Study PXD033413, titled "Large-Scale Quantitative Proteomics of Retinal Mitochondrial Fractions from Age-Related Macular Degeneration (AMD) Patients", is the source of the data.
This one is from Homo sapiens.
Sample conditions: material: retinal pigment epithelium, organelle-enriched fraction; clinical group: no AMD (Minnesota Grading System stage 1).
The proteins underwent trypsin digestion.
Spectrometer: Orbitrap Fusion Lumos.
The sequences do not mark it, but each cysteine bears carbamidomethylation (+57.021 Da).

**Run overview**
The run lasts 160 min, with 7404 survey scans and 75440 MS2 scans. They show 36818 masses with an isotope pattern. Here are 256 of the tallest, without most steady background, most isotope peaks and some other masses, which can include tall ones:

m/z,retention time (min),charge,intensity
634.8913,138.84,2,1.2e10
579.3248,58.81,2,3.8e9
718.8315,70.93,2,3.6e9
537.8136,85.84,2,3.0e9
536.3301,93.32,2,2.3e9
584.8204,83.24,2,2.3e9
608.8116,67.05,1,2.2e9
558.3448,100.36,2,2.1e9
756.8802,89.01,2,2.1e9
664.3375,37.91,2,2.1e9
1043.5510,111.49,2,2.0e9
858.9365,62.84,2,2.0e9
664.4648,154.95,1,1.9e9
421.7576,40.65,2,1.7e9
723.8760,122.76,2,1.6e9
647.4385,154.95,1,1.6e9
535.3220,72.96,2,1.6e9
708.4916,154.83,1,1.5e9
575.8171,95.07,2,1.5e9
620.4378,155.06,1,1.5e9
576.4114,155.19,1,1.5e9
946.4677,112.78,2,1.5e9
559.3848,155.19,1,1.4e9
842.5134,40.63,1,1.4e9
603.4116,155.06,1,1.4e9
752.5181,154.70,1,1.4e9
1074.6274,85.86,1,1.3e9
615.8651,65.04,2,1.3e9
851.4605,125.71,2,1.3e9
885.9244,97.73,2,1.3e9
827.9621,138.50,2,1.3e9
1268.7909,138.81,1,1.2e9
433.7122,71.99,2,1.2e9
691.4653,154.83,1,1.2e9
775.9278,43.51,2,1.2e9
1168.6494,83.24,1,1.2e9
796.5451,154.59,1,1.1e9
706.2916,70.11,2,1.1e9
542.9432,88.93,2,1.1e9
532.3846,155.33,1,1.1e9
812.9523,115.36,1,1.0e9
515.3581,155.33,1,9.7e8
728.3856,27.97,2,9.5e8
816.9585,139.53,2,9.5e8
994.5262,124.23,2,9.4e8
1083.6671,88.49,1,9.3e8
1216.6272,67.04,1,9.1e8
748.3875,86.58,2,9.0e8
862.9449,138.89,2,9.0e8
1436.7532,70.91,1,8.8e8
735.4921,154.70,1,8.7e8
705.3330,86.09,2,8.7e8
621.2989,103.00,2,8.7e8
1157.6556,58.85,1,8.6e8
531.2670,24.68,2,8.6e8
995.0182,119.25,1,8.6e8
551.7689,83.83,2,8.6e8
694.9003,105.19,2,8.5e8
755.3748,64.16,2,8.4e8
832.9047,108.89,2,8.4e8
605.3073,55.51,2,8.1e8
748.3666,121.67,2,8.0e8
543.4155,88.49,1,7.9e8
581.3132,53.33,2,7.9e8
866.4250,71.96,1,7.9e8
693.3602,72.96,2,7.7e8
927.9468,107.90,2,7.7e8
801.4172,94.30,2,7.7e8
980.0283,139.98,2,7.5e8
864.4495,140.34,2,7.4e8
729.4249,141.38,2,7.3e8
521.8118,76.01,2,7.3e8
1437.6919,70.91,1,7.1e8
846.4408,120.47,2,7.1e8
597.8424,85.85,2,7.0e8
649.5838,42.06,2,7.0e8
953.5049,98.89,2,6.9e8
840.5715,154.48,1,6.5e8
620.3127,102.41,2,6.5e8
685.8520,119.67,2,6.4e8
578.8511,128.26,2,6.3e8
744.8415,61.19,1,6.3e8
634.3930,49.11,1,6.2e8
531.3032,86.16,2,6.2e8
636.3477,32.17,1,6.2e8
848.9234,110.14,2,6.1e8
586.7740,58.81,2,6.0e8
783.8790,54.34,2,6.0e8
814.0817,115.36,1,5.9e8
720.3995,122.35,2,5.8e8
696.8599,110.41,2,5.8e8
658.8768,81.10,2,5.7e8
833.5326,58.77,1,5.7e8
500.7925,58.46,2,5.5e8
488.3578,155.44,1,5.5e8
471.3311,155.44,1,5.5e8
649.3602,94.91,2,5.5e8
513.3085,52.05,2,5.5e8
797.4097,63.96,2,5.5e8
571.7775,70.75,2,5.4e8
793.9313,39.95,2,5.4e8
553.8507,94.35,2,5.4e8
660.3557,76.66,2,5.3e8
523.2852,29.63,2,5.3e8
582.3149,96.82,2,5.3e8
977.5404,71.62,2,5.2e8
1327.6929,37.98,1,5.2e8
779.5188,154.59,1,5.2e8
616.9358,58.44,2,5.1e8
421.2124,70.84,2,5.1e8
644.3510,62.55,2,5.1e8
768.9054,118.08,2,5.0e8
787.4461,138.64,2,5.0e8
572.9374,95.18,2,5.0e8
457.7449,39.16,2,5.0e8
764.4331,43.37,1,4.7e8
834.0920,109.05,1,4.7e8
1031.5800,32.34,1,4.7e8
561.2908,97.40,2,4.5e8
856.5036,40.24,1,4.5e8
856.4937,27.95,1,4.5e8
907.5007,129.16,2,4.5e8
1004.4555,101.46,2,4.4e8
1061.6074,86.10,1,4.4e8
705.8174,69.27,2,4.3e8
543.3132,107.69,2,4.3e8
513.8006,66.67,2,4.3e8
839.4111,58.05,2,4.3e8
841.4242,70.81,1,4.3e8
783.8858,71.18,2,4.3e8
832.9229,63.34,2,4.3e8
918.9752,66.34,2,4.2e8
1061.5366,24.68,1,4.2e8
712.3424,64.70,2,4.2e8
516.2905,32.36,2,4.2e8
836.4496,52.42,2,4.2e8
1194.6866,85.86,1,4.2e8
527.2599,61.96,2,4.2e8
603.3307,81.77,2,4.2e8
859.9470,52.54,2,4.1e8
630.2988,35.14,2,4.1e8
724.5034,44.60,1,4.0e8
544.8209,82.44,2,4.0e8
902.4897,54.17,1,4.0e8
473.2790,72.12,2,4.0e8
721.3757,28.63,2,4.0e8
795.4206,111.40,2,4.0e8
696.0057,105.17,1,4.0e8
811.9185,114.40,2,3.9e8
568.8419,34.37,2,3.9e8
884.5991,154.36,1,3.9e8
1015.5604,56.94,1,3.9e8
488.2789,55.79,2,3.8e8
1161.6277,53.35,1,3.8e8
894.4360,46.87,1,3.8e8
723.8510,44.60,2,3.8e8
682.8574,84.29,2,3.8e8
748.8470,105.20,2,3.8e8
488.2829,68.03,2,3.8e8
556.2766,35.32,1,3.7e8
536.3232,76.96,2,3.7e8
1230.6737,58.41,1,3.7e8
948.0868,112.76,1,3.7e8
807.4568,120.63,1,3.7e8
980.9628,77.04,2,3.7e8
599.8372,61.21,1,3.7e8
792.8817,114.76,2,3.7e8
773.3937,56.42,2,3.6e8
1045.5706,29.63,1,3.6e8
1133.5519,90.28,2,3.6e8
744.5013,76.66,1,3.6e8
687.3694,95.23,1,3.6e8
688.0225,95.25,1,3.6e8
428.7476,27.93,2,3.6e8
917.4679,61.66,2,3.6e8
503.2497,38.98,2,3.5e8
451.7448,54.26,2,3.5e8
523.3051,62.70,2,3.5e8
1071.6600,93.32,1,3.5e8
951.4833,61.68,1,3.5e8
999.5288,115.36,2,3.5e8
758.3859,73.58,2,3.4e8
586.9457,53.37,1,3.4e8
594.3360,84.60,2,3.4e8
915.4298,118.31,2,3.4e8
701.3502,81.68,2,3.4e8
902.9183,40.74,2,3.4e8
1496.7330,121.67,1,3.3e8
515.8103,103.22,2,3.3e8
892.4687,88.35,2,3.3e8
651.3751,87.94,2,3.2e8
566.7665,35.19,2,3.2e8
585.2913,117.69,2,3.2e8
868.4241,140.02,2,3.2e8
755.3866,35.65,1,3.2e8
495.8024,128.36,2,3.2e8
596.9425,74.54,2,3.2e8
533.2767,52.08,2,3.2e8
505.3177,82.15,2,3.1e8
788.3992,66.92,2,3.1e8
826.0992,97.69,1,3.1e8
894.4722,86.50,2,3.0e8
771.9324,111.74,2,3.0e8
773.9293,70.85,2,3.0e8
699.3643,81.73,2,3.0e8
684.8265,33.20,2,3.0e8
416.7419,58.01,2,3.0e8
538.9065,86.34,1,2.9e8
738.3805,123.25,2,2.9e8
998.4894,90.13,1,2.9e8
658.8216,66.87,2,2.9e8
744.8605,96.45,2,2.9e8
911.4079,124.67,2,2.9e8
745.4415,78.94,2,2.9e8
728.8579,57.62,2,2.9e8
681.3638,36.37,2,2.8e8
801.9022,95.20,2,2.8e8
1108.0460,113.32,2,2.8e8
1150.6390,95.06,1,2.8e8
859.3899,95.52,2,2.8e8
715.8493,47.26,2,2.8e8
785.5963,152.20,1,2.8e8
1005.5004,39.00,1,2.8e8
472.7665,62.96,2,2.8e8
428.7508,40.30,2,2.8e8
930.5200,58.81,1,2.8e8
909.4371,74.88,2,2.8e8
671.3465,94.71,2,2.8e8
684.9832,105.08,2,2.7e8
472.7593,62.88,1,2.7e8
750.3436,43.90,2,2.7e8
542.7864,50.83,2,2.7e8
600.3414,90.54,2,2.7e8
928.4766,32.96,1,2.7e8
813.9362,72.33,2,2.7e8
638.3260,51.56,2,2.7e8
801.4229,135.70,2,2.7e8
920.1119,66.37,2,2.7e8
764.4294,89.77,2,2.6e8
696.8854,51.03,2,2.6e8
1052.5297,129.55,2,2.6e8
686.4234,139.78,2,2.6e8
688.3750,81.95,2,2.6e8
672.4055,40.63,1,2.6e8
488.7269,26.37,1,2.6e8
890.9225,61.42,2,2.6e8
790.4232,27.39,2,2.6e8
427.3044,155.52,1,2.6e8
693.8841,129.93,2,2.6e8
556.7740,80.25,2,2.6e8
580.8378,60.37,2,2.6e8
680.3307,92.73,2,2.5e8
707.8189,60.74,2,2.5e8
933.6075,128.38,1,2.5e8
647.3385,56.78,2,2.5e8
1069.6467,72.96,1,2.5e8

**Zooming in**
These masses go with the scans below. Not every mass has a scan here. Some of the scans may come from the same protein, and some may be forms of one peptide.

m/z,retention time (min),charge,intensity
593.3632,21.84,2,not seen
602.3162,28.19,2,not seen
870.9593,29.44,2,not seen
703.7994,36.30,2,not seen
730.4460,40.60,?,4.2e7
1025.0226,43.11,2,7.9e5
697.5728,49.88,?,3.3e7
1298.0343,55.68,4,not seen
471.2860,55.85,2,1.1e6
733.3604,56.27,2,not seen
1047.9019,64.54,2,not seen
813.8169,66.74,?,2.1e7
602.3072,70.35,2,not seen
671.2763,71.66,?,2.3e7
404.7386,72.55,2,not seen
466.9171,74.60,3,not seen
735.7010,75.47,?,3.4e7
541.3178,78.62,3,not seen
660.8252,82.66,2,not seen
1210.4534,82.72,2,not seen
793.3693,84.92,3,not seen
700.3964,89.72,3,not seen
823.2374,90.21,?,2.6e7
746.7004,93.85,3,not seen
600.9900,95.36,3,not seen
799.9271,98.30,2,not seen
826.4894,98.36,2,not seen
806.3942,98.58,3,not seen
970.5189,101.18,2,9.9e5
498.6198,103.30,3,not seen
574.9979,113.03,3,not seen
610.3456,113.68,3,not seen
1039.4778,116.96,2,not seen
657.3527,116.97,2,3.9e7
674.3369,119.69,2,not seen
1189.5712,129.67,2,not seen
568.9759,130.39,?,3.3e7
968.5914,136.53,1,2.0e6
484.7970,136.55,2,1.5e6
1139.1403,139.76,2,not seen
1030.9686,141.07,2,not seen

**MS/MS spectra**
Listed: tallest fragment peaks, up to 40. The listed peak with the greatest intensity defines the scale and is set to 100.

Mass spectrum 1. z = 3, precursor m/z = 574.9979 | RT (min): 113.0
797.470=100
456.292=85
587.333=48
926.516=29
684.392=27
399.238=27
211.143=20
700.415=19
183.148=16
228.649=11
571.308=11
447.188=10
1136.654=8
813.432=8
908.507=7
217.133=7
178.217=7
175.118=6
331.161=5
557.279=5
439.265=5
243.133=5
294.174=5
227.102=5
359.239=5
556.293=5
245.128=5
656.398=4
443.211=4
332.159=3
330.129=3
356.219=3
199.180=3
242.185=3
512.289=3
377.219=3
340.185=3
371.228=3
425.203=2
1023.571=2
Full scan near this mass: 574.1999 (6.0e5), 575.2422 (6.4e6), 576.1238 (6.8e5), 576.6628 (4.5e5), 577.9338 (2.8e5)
What each peak is:
y1 +R	175.118
y3 +AI	359.239
y4 +P	456.292
y4++	228.649
y5 +M	587.333
y6 +L	700.415
b2 +LK	242.185
b3 +E	371.228
b5 +AE	571.308
b6 +L	684.392
b7 +L	797.470
b7++	399.238
b8 +E	926.516
b9 +P	1023.571
b9++	512.289
b10 +L	1136.654
y4-NH3	439.265
b8-H2O	908.507
a6	656.398
internal PL-CO	183.148
internal PL	211.143
internal EP	227.102
internal EL	243.133
internal EAE	330.129
internal LEP	340.185
internal ELL	356.219
internal EAEL	443.211
Interpretation: LKEAELLEPLMPAIR [99%]
Source protein: Coatomer subunit beta (COPB1, P53618)

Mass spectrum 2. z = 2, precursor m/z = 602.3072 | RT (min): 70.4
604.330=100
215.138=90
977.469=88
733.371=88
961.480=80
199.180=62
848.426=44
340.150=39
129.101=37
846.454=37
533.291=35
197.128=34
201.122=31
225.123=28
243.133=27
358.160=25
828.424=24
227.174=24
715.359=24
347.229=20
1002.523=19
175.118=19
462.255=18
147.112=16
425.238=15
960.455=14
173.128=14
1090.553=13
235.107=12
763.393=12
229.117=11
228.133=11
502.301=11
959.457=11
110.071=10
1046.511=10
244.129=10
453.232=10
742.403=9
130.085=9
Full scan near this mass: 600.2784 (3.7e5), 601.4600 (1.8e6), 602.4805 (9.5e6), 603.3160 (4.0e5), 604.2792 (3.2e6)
What each peak is:
y1 +K	147.112
y3 +SL	347.229
y4 +D	462.255
y5 +A	533.291
y6 +A	604.330
y7 +E	733.371
y8 +L	846.454
y9 +D	961.480
b2 +EL	243.133
b3 +D	358.160
y1-H2O	129.101
y1-NH3	130.085
y7-H2O	715.359
b2-H2O	225.123
b3-H2O	340.150
b4-H2O	453.232
a2	215.138
internal SL-CO	173.128
internal SL	201.122
internal LD	229.117
Interpretation: ELDLEAADSLK [99%]
Source protein: Protein unc-13 homolog B (UNC13B, O14795)

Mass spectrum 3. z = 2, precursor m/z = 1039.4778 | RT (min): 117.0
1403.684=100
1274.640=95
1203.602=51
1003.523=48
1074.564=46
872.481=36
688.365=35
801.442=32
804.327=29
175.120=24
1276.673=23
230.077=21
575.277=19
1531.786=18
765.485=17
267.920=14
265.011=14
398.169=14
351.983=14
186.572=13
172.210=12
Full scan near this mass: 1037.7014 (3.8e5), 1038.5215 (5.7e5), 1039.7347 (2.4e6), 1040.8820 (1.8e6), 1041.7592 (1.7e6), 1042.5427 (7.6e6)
What each peak is:
y1 +R	175.120
y5	575.277
y6 +L	688.365
y7 +L	801.442
y8 +A	872.481
y9 +M	1003.523
y10 +A	1074.564
y11 +E	1203.602
y12 +A	1274.640
y13 +E	1403.684
y14 +K	1531.786
b7	804.327
internal DN	230.077
Interpretation: [Acetyl]-MDNSGKEAEAMALLAEAER [99%]
Source protein: Alpha-soluble NSF attachment protein (NAPA, P54920)

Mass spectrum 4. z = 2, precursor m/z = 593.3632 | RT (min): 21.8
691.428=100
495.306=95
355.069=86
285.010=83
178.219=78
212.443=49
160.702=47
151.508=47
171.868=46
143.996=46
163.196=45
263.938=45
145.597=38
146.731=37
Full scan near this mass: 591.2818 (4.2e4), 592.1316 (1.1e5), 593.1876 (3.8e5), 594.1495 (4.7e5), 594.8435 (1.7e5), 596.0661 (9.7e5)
What each peak is:
y6	691.428
b5	495.306
Interpretation: VAPARPPPKPR [60%]
Source protein: Neurabin-2 (PPP1R9B, Q96SB3), if the peptide is right

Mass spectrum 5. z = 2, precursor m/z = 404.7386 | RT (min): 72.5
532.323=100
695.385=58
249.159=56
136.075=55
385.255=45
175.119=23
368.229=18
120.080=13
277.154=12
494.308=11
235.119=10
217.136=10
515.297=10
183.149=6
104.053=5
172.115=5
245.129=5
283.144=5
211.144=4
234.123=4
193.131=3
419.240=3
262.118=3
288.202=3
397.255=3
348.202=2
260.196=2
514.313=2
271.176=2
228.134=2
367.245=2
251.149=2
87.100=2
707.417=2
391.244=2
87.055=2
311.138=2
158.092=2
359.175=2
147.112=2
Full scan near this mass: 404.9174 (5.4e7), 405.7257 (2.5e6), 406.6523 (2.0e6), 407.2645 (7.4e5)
What each peak is: no ion series assigned
Interpretation: unassigned

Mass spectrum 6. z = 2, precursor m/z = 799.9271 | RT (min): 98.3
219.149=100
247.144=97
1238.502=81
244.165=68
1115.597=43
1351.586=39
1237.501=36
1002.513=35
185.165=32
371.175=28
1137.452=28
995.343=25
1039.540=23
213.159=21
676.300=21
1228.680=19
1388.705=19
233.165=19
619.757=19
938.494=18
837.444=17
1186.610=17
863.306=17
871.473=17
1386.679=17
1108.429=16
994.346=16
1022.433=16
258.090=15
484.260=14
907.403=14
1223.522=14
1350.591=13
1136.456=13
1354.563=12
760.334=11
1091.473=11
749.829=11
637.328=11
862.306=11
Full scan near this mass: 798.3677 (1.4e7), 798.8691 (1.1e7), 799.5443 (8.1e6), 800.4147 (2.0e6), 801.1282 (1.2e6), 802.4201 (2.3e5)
What each peak is:
y7	871.473
y8 +M	1002.513
y9 +L	1115.597
y10 +I	1228.680
y11 +C	1388.705
b3 +LPC	371.175
b4 +I	484.260
Interpretation: LPCILMNNVQQLR [90%]
Source protein: Protein unc-13 homolog B (UNC13B, O14795)

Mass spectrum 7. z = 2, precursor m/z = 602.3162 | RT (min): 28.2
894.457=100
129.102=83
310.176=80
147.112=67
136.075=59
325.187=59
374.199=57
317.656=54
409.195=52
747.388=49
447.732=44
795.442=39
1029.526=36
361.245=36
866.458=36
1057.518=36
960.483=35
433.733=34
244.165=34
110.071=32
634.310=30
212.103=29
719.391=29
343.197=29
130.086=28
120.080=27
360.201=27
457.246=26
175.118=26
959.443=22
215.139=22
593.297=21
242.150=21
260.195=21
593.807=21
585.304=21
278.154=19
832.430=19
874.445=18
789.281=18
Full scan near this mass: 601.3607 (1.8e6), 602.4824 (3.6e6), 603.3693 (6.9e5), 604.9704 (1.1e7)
What each peak is:
y1 +K	147.112
y2 +Y	310.176
y3 +F	457.246
y6 +PQL	795.442
b3 +HRD	409.195
b5 +PQ	634.310
b5++	317.656
b6 +L	747.388
b6++	374.199
b7 +F	894.457
b7++	447.732
b8 +Y	1057.518
y1-H2O	129.102
y1-NH3	130.086
a6	719.391
a7	866.458
a8	1029.526
precursor-NH3++	593.807
internal QL	242.150
imm H	110.071
imm F	120.080
imm Y	136.075
Interpretation: HRDPQLFYK [99%]
Source protein: Vacuolar protein sorting-associated protein 18 homolog (VPS18, Q9P253)

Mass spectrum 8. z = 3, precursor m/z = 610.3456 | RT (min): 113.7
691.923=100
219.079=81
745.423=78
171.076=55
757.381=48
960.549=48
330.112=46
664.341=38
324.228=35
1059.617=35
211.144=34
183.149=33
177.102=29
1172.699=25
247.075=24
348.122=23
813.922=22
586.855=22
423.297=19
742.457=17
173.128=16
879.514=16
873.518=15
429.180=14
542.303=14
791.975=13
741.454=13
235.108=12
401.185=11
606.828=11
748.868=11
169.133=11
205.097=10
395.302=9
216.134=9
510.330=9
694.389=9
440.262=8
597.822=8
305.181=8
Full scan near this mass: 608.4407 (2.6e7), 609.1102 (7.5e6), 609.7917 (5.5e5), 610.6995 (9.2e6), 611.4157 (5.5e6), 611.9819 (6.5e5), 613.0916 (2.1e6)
What each peak is:
y3 +TGK	305.181
y7	745.423
y8 +K	873.518
y9 +S	960.549
y10 +V	1059.617
y11 +L	1172.699
y11++	586.855
y13++ +PI	691.923
y14++ +V	741.454
y15++ +T	791.975
b2 +DM	247.075
b3 +T	348.122
b3-H2O	330.112
b4-H2O	429.180
a2	219.079
internal PI-CO	183.149
internal PI	211.144
internal SK	216.134
internal PIL	324.228
internal VPIL	423.297
internal PILVS	510.330
Interpretation: DMTVPILVSKPPVFTGK [99%]
Source protein: Lipoamide acyltransferase component of branched-chain alpha-keto acid dehydrogenase complex, mitochondrial (DBT, P11182)

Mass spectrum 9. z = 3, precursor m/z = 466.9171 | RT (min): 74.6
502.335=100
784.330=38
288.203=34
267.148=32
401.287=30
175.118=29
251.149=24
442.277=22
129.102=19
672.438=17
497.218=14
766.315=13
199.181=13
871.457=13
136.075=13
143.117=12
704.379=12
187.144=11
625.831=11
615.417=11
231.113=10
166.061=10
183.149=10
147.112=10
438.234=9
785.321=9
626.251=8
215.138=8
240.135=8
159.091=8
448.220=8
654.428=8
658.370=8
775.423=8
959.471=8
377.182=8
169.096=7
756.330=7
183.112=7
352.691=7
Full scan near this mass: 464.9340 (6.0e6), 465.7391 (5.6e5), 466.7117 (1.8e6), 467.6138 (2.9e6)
What each peak is:
y1 +R	175.118
y2 +L	288.203
y3 +I	401.287
y4 +T	502.335
y5 +L	615.417
y6 +G	672.438
b2 +IH	251.149
b4 +MD	497.218
b7 +ETG	784.330
y6-H2O	654.428
b7-H2O	766.315
a7	756.330
internal LT-CO	187.144
internal LT	215.138
Interpretation: IHMDETGLTILR [99%]
Source protein: Protein unc-13 homolog B (UNC13B, O14795)

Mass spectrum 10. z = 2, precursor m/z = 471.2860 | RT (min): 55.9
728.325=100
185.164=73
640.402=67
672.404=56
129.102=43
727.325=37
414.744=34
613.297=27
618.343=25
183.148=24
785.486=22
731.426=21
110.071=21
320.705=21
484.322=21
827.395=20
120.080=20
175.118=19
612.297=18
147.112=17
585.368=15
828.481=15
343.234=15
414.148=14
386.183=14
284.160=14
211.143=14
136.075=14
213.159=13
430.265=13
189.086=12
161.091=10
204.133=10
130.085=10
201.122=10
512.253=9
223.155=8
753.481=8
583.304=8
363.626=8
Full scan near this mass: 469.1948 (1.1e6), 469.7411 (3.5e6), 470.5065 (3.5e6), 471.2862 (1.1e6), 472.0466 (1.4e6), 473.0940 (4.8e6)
What each peak is:
y1 +K	147.112
y3 +PV	343.234
y4 +S	430.265
y6 +PL	640.402
y6++	320.705
y7 +L	753.481
b2 +TS	189.086
y1-H2O	129.102
y1-NH3	130.085
b3-H2O	284.160
a2	161.091
Interpretation: TSLPLSPVK [99%]
Source protein: Ankyrin repeat and LEM domain-containing protein 2 (ANKLE2, Q86XL3)

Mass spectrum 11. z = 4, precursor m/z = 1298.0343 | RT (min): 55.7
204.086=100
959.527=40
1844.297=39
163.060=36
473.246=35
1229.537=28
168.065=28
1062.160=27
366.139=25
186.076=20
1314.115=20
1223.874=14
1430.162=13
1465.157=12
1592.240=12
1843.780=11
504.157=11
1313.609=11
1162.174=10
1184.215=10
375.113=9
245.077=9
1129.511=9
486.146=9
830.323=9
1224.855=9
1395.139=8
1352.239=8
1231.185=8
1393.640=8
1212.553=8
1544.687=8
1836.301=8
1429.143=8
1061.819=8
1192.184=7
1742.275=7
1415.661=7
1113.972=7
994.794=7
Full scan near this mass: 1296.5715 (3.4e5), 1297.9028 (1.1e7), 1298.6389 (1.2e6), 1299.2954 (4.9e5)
What each peak is: no ion series assigned
Interpretation: none found

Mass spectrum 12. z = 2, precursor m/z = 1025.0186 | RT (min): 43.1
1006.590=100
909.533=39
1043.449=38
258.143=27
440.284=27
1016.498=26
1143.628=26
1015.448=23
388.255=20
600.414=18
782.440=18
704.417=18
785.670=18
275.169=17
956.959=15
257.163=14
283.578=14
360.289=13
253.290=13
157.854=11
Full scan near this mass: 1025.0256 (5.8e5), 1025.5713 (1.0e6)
What each peak is:
y2 +QK	275.169
y3 +L	388.255
y5 +LV	600.414
y8 +PPD	909.533
y9 +P	1006.590
b9	1043.449
y2-NH3	258.143
a9	1015.448
precursor-NH3++	1016.498
Interpretation: EMKEDATTHPPPDLVLQK [90%]
Source protein: Protein unc-13 homolog B (UNC13B, O14795)

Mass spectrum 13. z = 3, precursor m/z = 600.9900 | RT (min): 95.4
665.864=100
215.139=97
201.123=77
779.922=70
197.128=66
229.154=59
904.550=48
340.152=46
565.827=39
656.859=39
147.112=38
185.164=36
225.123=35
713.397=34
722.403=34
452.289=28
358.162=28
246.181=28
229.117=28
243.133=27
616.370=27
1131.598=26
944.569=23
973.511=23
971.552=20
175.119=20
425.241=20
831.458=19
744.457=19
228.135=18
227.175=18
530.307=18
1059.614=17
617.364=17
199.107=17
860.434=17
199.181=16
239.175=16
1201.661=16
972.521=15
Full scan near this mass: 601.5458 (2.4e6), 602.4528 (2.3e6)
Relative to scan 2, this peptide measures about 597.35 Da heavier. The peaks in common include scan 2's b2, b3 and y1. Moved by the same mass: that scan's y3 to 944.569 (y8 here), y4 to 1059.614 (y9 here), y6 to 1201.661 (y11 here).
What each peak is:
y1 +K	147.112
y2 +V	246.181
y5 +ELQ	616.370
y6 +K	744.457
y8 +SL	944.569
y9 +D	1059.614
y9++	530.307
y10++ +A	565.827
y11 +A	1201.661
y12++ +E	665.864
y13++ +L	722.403
y14++ +D	779.922
b2 +EL	243.133
b3 +D	358.162
y2-NH3	229.154
y12-H2O++	656.859
y13-H2O++	713.397
b2-H2O	225.123
b3-H2O	340.152
a2	215.139
internal SL	201.123
internal QV	228.135
internal LD	229.117
Interpretation: ELDLEAADSLKELQVK [99%]
Source protein: Protein unc-13 homolog B (UNC13B, O14795)

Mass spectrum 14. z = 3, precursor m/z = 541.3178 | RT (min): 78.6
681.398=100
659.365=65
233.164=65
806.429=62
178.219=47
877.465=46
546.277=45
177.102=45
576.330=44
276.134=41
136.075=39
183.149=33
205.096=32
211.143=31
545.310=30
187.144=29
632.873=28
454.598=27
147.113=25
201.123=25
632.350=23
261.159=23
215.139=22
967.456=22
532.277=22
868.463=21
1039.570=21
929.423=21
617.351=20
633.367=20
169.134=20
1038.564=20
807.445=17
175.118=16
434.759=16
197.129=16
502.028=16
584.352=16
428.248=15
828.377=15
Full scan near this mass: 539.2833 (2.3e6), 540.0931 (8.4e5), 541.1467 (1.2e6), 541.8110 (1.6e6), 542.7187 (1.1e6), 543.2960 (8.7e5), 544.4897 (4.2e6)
What each peak is:
y1 +K	147.113
y7	868.463
y9 +GL	1038.564
y10++ +L	576.330
y11++ +L	632.873
y12++ +P	681.398
y12+++	454.598
b2 +IF	261.159
y5-H2O	584.352
a2	233.164
y9 13C	1039.570
Interpretation: IFPLLGLHEEGLRK [90%]
Source protein: Conserved oligomeric Golgi complex subunit 4 (COG4, Q9H9E3)

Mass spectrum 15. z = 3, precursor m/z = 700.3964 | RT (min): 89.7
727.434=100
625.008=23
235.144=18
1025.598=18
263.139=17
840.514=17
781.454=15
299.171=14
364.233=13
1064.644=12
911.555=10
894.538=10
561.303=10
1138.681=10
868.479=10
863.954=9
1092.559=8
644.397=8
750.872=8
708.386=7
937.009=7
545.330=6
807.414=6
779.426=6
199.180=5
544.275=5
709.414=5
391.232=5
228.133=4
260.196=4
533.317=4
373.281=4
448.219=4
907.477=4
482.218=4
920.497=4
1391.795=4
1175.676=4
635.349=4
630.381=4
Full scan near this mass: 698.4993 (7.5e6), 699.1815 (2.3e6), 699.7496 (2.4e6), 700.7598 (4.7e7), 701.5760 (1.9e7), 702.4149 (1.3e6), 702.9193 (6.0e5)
What each peak is:
y2 +IK	260.196
y3 +I	373.281
y5 +GD	545.330
y6 +V	644.397
y7 +H	781.454
y7++	391.232
y8 +L	894.538
y10 +GL	1064.644
y13 +AQQ	1391.795
y17++	868.479
y18++ +H	937.009
y18+++	625.008
b3 +ILH	364.233
b7	708.386
b8 +A	779.426
b9 +Q	907.477
b11 +QG	1092.559
b17++	863.954
b18++ +I	920.497
y11-NH3	1175.676
a2	199.180
internal VAQ	299.171
Interpretation: ILHGGMVAQQGLLHVGDIIK [99%]
Source protein: MAGUK p55 subfamily member 2 (MPP2, Q14168)
Probably co-isolated: YVINAIPPTLTAK (2+, m/z 700.91): b2 263.139, b5 561.303, y6 630.381, y7 727.434, y8 840.514, y9 911.555, y10 1025.598, y11 1138.681

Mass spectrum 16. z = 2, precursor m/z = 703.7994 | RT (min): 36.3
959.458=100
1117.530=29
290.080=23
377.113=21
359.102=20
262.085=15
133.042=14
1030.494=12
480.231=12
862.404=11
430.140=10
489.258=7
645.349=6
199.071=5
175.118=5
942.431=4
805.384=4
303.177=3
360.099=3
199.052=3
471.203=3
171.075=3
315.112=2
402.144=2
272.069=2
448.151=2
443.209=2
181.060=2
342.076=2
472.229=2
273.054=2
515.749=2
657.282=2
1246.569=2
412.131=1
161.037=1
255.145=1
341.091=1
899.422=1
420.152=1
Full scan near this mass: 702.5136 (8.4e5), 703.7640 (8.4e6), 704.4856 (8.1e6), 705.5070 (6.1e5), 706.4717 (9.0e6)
What each peak is:
y1 +R	175.118
y2 +Q	303.177
y3 +W	489.258
y5 +GV	645.349
y6 +C	805.384
y7 +G	862.404
y8 +P	959.458
y8++	480.231
y9 +A	1030.494
y9++	515.749
y10 +S	1117.530
y11 +E	1246.569
b2 +CE	290.080
b3 +S	377.113
b4 +A	448.151
y3-NH3	472.229
y8-NH3	942.431
b2-H2O	272.069
b3-H2O	359.102
b4-H2O	430.140
a1	133.042
a2	262.085
internal PGC	315.112
internal PGCGV	471.203
internal PGCGVW	657.282
Interpretation: CESAPGCGVWQR [99%]
Source protein: Calnexin (CANX, P27824)

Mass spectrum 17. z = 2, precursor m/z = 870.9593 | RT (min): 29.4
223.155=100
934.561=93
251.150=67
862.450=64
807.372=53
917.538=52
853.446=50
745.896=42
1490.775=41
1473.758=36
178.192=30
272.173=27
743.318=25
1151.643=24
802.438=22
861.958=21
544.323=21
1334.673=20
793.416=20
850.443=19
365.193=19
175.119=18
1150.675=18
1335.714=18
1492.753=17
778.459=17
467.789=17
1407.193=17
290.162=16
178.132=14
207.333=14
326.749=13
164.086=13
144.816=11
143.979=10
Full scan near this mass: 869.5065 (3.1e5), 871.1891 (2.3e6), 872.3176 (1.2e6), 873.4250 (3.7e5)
What each peak is:
y1 +R	175.119
y2 +P	272.173
y8	934.561
y8++	467.789
y14	1490.775
y14++	745.896
y15++ +I	802.438
b2 +HI	251.150
b4 +GG	365.193
b8	807.372
y8-NH3	917.538
y14-NH3	1473.758
y15-H2O++	793.416
b3-H2O	290.162
a2	223.155
precursor-H2O++	861.958
precursor-NH3++	862.450
Interpretation: HIGGPESEPPQALRPR [90%]
Source protein: Chloride channel CLIC-like protein 1 (CLCC1, Q96S66)

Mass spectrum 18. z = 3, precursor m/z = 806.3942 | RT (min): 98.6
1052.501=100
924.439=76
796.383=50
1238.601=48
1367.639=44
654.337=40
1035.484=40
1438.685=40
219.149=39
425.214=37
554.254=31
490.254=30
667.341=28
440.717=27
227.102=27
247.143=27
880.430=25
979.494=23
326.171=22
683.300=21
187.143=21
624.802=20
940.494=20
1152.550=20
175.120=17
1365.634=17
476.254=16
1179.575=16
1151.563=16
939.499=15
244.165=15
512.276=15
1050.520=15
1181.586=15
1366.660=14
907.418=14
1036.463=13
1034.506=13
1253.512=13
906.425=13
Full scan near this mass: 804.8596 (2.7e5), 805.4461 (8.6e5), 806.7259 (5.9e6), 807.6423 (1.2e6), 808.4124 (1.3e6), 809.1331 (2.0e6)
What each peak is:
y1 +R	175.120
y3 +SY	425.214
y4 +E	554.254
y5 +L	667.341
y6 +E	796.383
y7 +Q	924.439
y8 +Q	1052.501
y9 +V	1151.563
y10 +S	1238.601
y11 +E	1367.639
y12 +A	1438.685
b6	654.337
b8 +PE	880.430
b8++	440.717
b9 +V	979.494
b9++	490.254
b10 +A	1050.520
b11 +E	1179.575
y7-H2O	906.425
y7-NH3	907.418
y8-NH3	1035.484
b12-H2O++	624.802
internal PE	227.102
internal PEV	326.171
Interpretation: HKGSPFPEVAESVQQELESYR [99%]
Source protein: Sec1 family domain-containing protein 1 (SCFD1, Q8WVM8)

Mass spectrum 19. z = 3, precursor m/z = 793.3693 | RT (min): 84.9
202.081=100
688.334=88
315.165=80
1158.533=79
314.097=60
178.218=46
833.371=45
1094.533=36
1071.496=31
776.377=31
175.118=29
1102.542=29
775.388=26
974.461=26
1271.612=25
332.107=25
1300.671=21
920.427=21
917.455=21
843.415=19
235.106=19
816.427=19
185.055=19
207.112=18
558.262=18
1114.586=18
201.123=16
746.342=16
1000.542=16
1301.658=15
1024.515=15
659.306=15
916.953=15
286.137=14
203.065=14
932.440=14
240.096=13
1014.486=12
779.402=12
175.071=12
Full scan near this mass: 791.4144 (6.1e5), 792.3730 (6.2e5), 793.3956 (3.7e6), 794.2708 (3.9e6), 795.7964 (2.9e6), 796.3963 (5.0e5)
What each peak is:
y1 +R	175.118
y6	688.334
y7 +K	816.427
y9 +AL	1000.542
y10 +N	1114.586
y11 +W	1300.671
y14++ +EQQ	843.415
y15++ +F	916.953
y16++ +D	974.461
b2 +DS	203.065
b3 +E	332.107
b2-H2O	185.055
b3-H2O	314.097
a2	175.071
y15++ 13C	917.455
Interpretation: DSEVDFEQQWNALKPNTNSR [99%]
Source protein: Serine/threonine-protein kinase LMTK2 (LMTK2, Q8IWU2)

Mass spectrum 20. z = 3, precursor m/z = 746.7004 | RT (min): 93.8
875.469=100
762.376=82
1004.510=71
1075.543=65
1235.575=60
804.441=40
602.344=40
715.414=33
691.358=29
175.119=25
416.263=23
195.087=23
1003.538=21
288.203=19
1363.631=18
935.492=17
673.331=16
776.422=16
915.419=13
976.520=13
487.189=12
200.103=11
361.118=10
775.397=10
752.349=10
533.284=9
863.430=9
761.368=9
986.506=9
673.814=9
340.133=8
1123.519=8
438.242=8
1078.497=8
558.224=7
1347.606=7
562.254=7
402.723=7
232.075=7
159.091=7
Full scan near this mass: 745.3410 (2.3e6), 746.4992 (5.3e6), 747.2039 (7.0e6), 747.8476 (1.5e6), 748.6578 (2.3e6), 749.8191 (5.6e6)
What each peak is:
y1 +R	175.119
y2 +L	288.203
y3 +Q	416.263
y4 +W	602.344
y5 +C	762.376
y7 +EL	1004.510
y8 +A	1075.543
y9 +C	1235.575
b2 +GH	195.087
b6	533.284
b8 +TG	691.358
b9 +L	804.441
b9++	402.723
b10 +A	875.469
b10++	438.242
b11 +Q	1003.538
b14 +CAE	1363.631
b11-NH3	986.506
b14-NH3++	673.814
internal AQ	200.103
internal CA	232.075
internal CAE	361.118
imm W	159.091
Interpretation: GHPLGATGLAQCAELCWQLR [99%]
Source protein: Sterol carrier protein 2 (SCP2, P22307)

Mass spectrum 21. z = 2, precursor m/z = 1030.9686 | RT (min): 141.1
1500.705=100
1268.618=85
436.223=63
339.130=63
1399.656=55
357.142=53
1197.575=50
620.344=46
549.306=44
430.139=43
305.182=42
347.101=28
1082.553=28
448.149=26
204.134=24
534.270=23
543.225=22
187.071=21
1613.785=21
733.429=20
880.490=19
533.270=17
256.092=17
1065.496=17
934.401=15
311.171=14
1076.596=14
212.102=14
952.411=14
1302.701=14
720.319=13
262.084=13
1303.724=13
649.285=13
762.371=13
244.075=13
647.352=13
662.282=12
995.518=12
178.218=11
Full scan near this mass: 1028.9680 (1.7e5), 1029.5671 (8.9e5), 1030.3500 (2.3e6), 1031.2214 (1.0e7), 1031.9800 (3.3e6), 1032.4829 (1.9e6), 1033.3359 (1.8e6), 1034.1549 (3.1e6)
What each peak is:
y2 +GK	204.134
y3 +T	305.182
y4 +M	436.223
y5 +L	549.306
y6 +A	620.344
y7 +L	733.429
y8 +F	880.490
y9 +D	995.518
y10 +S	1082.553
y11 +D	1197.575
y12 +A	1268.618
y13 +M	1399.656
y14 +T	1500.705
y15 +I	1613.785
b2 +AD	187.071
b3 +C	347.101
b4 +T	448.149
b6 +IT	662.282
y10-NH3++	533.270
b4-H2O	430.139
b5-H2O	543.225
internal CT-H2O	244.075
internal CT	262.084
Interpretation: ADCTITMADSDFLALMTGK [99%]
Source protein: Sterol carrier protein 2 (SCP2, P22307)

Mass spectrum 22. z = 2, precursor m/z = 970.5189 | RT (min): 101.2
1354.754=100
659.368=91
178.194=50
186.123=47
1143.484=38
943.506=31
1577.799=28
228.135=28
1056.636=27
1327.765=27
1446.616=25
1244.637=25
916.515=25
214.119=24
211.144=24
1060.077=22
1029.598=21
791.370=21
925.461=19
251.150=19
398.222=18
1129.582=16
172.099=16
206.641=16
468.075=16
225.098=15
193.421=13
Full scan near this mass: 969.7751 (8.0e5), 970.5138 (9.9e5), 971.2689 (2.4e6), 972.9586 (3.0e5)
What each peak is:
y6	659.368
y9 +SGL	916.515
y10 +L	1029.598
y13 +PID	1354.754
b2 +LN	228.135
Interpretation: LNETQPIDLSGLPLQSSK [90%]
Source protein: E3 ubiquitin-protein ligase RNF180 (RNF180, Q86T96)

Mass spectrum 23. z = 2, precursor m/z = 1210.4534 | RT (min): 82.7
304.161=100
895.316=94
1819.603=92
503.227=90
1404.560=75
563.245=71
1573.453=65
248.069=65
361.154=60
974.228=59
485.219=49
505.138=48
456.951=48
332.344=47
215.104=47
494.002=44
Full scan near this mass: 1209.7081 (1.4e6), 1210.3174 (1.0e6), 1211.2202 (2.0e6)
What each peak is:
y2 +ER	304.161
y5 +GSD	563.245
y8 +CGD	895.316
b2 +SC	248.069
b3 +L	361.154
b5 +AA	503.227
b5-H2O	485.219
Interpretation: SCLAAVFVCDGDDDCGDGSDER [90%]
Source protein: Low-density lipoprotein receptor-related protein 8 (LRP8, Q14114)

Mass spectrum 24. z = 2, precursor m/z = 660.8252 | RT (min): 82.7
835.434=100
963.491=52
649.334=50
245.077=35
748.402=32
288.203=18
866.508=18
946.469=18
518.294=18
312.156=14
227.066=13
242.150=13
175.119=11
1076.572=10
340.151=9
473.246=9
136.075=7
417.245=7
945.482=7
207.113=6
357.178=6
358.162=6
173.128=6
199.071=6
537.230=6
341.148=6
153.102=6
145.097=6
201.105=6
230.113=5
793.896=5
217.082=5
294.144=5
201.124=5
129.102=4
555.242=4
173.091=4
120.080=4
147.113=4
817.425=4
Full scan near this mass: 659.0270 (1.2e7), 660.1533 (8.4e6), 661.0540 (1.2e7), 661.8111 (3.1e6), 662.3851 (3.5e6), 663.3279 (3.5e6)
What each peak is:
y1 +R	175.119
y2 +I	288.203
y3 +E	417.245
y4 +T	518.294
y5 +M	649.334
y6 +V	748.402
y7 +S	835.434
y8 +Q	963.491
y9 +I	1076.572
b2 +ED	245.077
b3 +I	358.162
y7-H2O	817.425
y8-H2O	945.482
y8-NH3	946.469
y8-H2O++	473.246
b2-H2O	227.066
b3-H2O	340.151
b5-H2O	555.242
a2	217.082
internal IQ	242.150
internal DIQ	357.178
Interpretation: EDIQSVMTEIR [99%]
Source protein: Coatomer subunit beta (COPB1, P53618)

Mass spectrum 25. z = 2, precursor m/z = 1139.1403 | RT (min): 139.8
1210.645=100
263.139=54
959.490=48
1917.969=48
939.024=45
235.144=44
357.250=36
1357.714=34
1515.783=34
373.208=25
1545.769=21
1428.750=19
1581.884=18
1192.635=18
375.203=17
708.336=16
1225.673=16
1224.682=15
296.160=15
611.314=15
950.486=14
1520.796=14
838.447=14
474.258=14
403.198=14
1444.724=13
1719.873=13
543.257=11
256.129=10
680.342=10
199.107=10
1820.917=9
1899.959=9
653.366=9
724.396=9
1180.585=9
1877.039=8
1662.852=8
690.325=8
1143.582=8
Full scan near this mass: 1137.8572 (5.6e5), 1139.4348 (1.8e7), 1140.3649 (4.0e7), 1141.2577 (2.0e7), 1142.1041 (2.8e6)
What each peak is:
y3 +PIK	357.250
y12	1224.682
y15 +PIF	1581.884
y18 +PPT	1877.039
y18++	939.024
Interpretation: VISTPPTPIFPISDDVGAIPIK [60%]
Source protein: Receptor-type tyrosine-protein phosphatase zeta (PTPRZ1, P23471), if the peptide is right
Probably co-isolated: VYVPTGFSAFPFELLHTPEK (2+, m/z 1140.09): b2 263.139, y3 373.208, y4 474.258, y5 611.314, y6 724.396, y10 1210.645, y11 1357.714, y12 1428.750, y13 1515.783, y14 1662.852, y15 1719.873, y16 1820.917, y17 1917.969

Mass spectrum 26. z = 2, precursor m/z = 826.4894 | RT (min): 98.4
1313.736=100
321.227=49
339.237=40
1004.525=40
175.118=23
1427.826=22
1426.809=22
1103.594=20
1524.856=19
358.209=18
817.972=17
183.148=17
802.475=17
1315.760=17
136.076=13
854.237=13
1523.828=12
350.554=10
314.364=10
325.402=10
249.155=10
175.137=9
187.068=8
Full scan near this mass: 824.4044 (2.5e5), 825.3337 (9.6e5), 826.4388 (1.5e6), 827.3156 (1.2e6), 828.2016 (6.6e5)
What each peak is:
y1 +R	175.118
y7	802.475
y9 +SD	1004.525
y10 +V	1103.594
y12 +PL	1313.736
y13 +L	1426.809
b3 +KPL	339.237
b3-H2O	321.227
precursor-NH3++	817.972
Interpretation: KPLPLVSDLSLVQSR [90%]
Source protein: Protein unc-13 homolog B (UNC13B, O14795)

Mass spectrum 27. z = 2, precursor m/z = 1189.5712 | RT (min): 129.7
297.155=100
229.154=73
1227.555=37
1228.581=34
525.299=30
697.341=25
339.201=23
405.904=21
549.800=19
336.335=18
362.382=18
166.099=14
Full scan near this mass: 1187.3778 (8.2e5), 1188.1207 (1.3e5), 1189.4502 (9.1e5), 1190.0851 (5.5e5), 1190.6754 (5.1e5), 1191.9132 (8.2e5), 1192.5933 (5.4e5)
What each peak is:
y2 +PI	229.154
y5 +PAQ	525.299
b6	697.341
b10	1227.555
y3-H2O	339.201
internal PAQ	297.155
Interpretation: IPEDEIWQSEPESVDVPAQPI [60%]
Source protein: Amine oxidase [flavin-containing] B (MAOB, P27338), if the peptide is right

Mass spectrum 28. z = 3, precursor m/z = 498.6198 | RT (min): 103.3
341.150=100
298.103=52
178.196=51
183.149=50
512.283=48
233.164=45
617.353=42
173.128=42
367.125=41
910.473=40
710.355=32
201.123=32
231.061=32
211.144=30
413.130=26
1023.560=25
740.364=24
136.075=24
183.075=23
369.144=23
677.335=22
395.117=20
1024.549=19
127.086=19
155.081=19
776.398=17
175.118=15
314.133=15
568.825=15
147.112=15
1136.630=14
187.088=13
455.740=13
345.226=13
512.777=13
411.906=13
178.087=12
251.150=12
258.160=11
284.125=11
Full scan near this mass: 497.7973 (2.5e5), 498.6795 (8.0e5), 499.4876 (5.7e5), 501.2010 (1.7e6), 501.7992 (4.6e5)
Relative to scan 14, this peptide measures about 128.09 Da lighter. Shifted by that mass, divided by the ion's charge: that scan's y7 to 740.364 (y6 here), y9 to 910.473 (y8 here), y10++ to 512.283 (y9++ here), y11++ to 568.825 (y10++ here), y12++ to 617.353 (y11++ here).
What each peak is:
y1 +R	175.118
y3 +GL	345.226
y6 +HEE	740.364
y8 +GL	910.473
y8++	455.740
y9 +L	1023.560
y9++	512.283
y10 +L	1136.630
y10++	568.825
y11++ +P	617.353
y11+++	411.906
a2	233.164
Interpretation: IFPLLGLHEEGLR [99%]
Source protein: Conserved oligomeric Golgi complex subunit 4 (COG4, Q9H9E3)

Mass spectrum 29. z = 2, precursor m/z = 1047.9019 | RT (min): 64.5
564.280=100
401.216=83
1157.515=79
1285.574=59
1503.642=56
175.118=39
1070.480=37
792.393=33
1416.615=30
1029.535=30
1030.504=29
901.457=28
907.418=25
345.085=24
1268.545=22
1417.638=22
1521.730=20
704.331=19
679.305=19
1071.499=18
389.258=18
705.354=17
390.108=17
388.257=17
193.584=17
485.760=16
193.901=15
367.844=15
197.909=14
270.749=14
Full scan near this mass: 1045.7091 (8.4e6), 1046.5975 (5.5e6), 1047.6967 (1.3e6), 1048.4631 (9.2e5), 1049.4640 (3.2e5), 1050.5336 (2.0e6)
What each peak is:
y1 +R	175.118
y3 +PE	401.216
y4 +Y	564.280
y5 +D	679.305
y6 +L	792.393
y7 +D	907.418
y8 +Y	1070.480
y9 +S	1157.515
y10 +Q	1285.574
y11 +M	1416.615
y12 +S	1503.642
y10-NH3	1268.545
b3-H2O	345.085
internal CND	390.108
Interpretation: DSCNDSMQSYDLDYPER [99%]
Source protein: Protein unc-13 homolog B (UNC13B, O14795)

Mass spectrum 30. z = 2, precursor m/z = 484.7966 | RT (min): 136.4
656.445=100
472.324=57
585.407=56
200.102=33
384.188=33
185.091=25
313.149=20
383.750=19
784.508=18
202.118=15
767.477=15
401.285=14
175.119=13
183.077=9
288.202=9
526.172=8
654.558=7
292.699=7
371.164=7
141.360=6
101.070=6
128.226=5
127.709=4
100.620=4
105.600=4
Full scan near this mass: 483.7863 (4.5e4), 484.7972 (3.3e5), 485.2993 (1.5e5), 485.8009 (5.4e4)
What each peak is:
y1 +R	175.119
y2 +L	288.202
y3 +L	401.285
y4 +A	472.324
y5 +L	585.407
y6 +A	656.445
y7 +Q	784.508
b2 +[Acetyl]-AA	185.091
b3 +Q	313.149
b4 +A	384.188
y7-NH3	767.477
internal AQ	200.102
imm Q	101.070
Interpretation: [Acetyl]-AAQALALLR [99%]
Source protein: 26S proteasome non-ATPase regulatory subunit 5 (PSMD5, Q16401)

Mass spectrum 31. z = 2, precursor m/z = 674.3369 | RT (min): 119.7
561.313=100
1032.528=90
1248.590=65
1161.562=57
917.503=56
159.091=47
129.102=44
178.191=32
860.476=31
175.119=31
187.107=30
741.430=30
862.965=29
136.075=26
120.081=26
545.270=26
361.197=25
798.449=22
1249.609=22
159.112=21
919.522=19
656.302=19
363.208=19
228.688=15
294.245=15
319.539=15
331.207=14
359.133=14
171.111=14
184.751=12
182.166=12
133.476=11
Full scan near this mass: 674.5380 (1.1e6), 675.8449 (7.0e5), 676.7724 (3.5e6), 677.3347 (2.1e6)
What each peak is:
y1 +R	175.119
y2 +W	361.197
y4 +SL	561.313
y6 +WI	860.476
y7 +G	917.503
y8 +D	1032.528
y9 +E	1161.562
y10 +S	1248.590
b2 +VS	187.107
a2	159.112
internal DGW	359.133
imm W	159.091
Interpretation: VSEDGWISLWR [99%]
Source protein: Mitochondrial glutathione transporter SLC25A40 (SLC25A40, Q8TBP6)

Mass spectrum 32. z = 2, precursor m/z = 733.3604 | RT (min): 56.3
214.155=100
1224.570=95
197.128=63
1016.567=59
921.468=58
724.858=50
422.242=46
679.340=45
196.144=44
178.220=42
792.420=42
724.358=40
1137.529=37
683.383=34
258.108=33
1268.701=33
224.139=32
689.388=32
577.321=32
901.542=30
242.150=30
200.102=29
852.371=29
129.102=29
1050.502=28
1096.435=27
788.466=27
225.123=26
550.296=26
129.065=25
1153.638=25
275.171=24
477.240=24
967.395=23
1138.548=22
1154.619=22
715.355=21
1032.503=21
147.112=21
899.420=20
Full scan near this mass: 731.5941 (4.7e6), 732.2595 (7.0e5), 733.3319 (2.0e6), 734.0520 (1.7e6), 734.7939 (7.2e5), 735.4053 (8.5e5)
What each peak is:
y1 +K	147.112
y2 +Q	275.171
y3 +F	422.242
y4 +Q	550.296
y5 +E	679.340
y6 +L	792.420
y7 +E	921.468
y8 +E	1050.502
y9 +S	1137.529
y10 +S	1224.570
b2 +QL	242.150
y1-H2O	129.102
y8-H2O	1032.503
b2-H2O	224.139
b2-NH3	225.123
a2	214.155
precursor-H2O++	724.358
precursor-NH3++	724.858
internal EQ	258.108
Interpretation: QLSSEELEQFQK [99%]
Source protein: Isoleucine--tRNA ligase, cytoplasmic (IARS1, P41252)

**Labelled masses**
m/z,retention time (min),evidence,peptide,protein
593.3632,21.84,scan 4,VAPARPPPKPR (uncertain),"PPP1R9B, if the peptide is right"
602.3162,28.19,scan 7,HRDPQLFYK,VPS18
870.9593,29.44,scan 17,HIGGPESEPPQALRPR,CLCC1
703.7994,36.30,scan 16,CESAPGCGVWQR,CANX
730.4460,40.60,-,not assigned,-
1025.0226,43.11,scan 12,EMKEDATTHPPPDLVLQK,UNC13B
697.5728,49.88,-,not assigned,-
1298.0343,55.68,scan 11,not assigned,-
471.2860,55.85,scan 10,TSLPLSPVK,ANKLE2
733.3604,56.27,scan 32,QLSSEELEQFQK,IARS1
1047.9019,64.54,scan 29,DSCNDSMQSYDLDYPER,UNC13B
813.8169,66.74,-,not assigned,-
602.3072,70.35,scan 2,ELDLEAADSLK,UNC13B
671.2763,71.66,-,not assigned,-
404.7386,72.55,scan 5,not assigned,-
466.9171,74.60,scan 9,IHMDETGLTILR,UNC13B
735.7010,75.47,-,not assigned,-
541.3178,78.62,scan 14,IFPLLGLHEEGLRK,COG4
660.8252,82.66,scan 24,EDIQSVMTEIR,COPB1
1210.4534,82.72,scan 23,SCLAAVFVCDGDDDCGDGSDER,LRP8
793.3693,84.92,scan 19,DSEVDFEQQWNALKPNTNSR,LMTK2
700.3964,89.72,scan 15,ILHGGMVAQQGLLHVGDIIK,MPP2
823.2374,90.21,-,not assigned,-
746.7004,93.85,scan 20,GHPLGATGLAQCAELCWQLR,SCP2
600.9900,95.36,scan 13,ELDLEAADSLKELQVK,UNC13B
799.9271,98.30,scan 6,LPCILMNNVQQLR,UNC13B
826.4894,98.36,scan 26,KPLPLVSDLSLVQSR,UNC13B
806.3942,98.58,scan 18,HKGSPFPEVAESVQQELESYR,SCFD1
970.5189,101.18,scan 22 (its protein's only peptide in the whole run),LNETQPIDLSGLPLQSSK,RNF180 (rests on one peptide)
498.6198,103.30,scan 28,IFPLLGLHEEGLR,COG4
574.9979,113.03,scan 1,LKEAELLEPLMPAIR,COPB1
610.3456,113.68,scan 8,DMTVPILVSKPPVFTGK,DBT
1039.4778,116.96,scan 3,[Acetyl]-MDNSGKEAEAMALLAEAER,NAPA
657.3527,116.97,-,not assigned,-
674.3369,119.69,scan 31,VSEDGWISLWR,SLC25A40
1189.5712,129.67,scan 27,IPEDEIWQSEPESVDVPAQPI (uncertain),"MAOB, if the peptide is right"
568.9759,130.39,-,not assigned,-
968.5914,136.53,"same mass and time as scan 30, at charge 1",[Acetyl]-AAQALALLR,PSMD5
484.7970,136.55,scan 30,[Acetyl]-AAQALALLR,PSMD5
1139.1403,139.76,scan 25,VISTPPTPIFPISDDVGAIPIK (uncertain),"PTPRZ1, if the peptide is right"
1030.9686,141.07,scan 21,ADCTITMADSDFLALMTGK,SCP2

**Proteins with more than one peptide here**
- Scans 1 and 24: 2 peptides of Coatomer subunit beta (COPB1, P53618). These scans cover residues 127-141 and 470-480 of its 953 residues.
- Scans 2, 6, 9, 12, 13, 26 and 29: 7 peptides of Protein unc-13 homolog B (UNC13B, O14795). These scans cover residues 234-250, 333-350, 423-437, 1169-1181, 1195-1210 and 1552-1563 of its 1591 residues.
- Scans 14 and 28: 2 peptides of Conserved oligomeric Golgi complex subunit 4 (COG4, Q9H9E3). These scans cover residues 221-234 of its 785 residues.
- Scans 20 and 21: 2 peptides of Sterol carrier protein 2 (SCP2, P22307). These scans cover residues 354-373 and 493-511 of its 547 residues.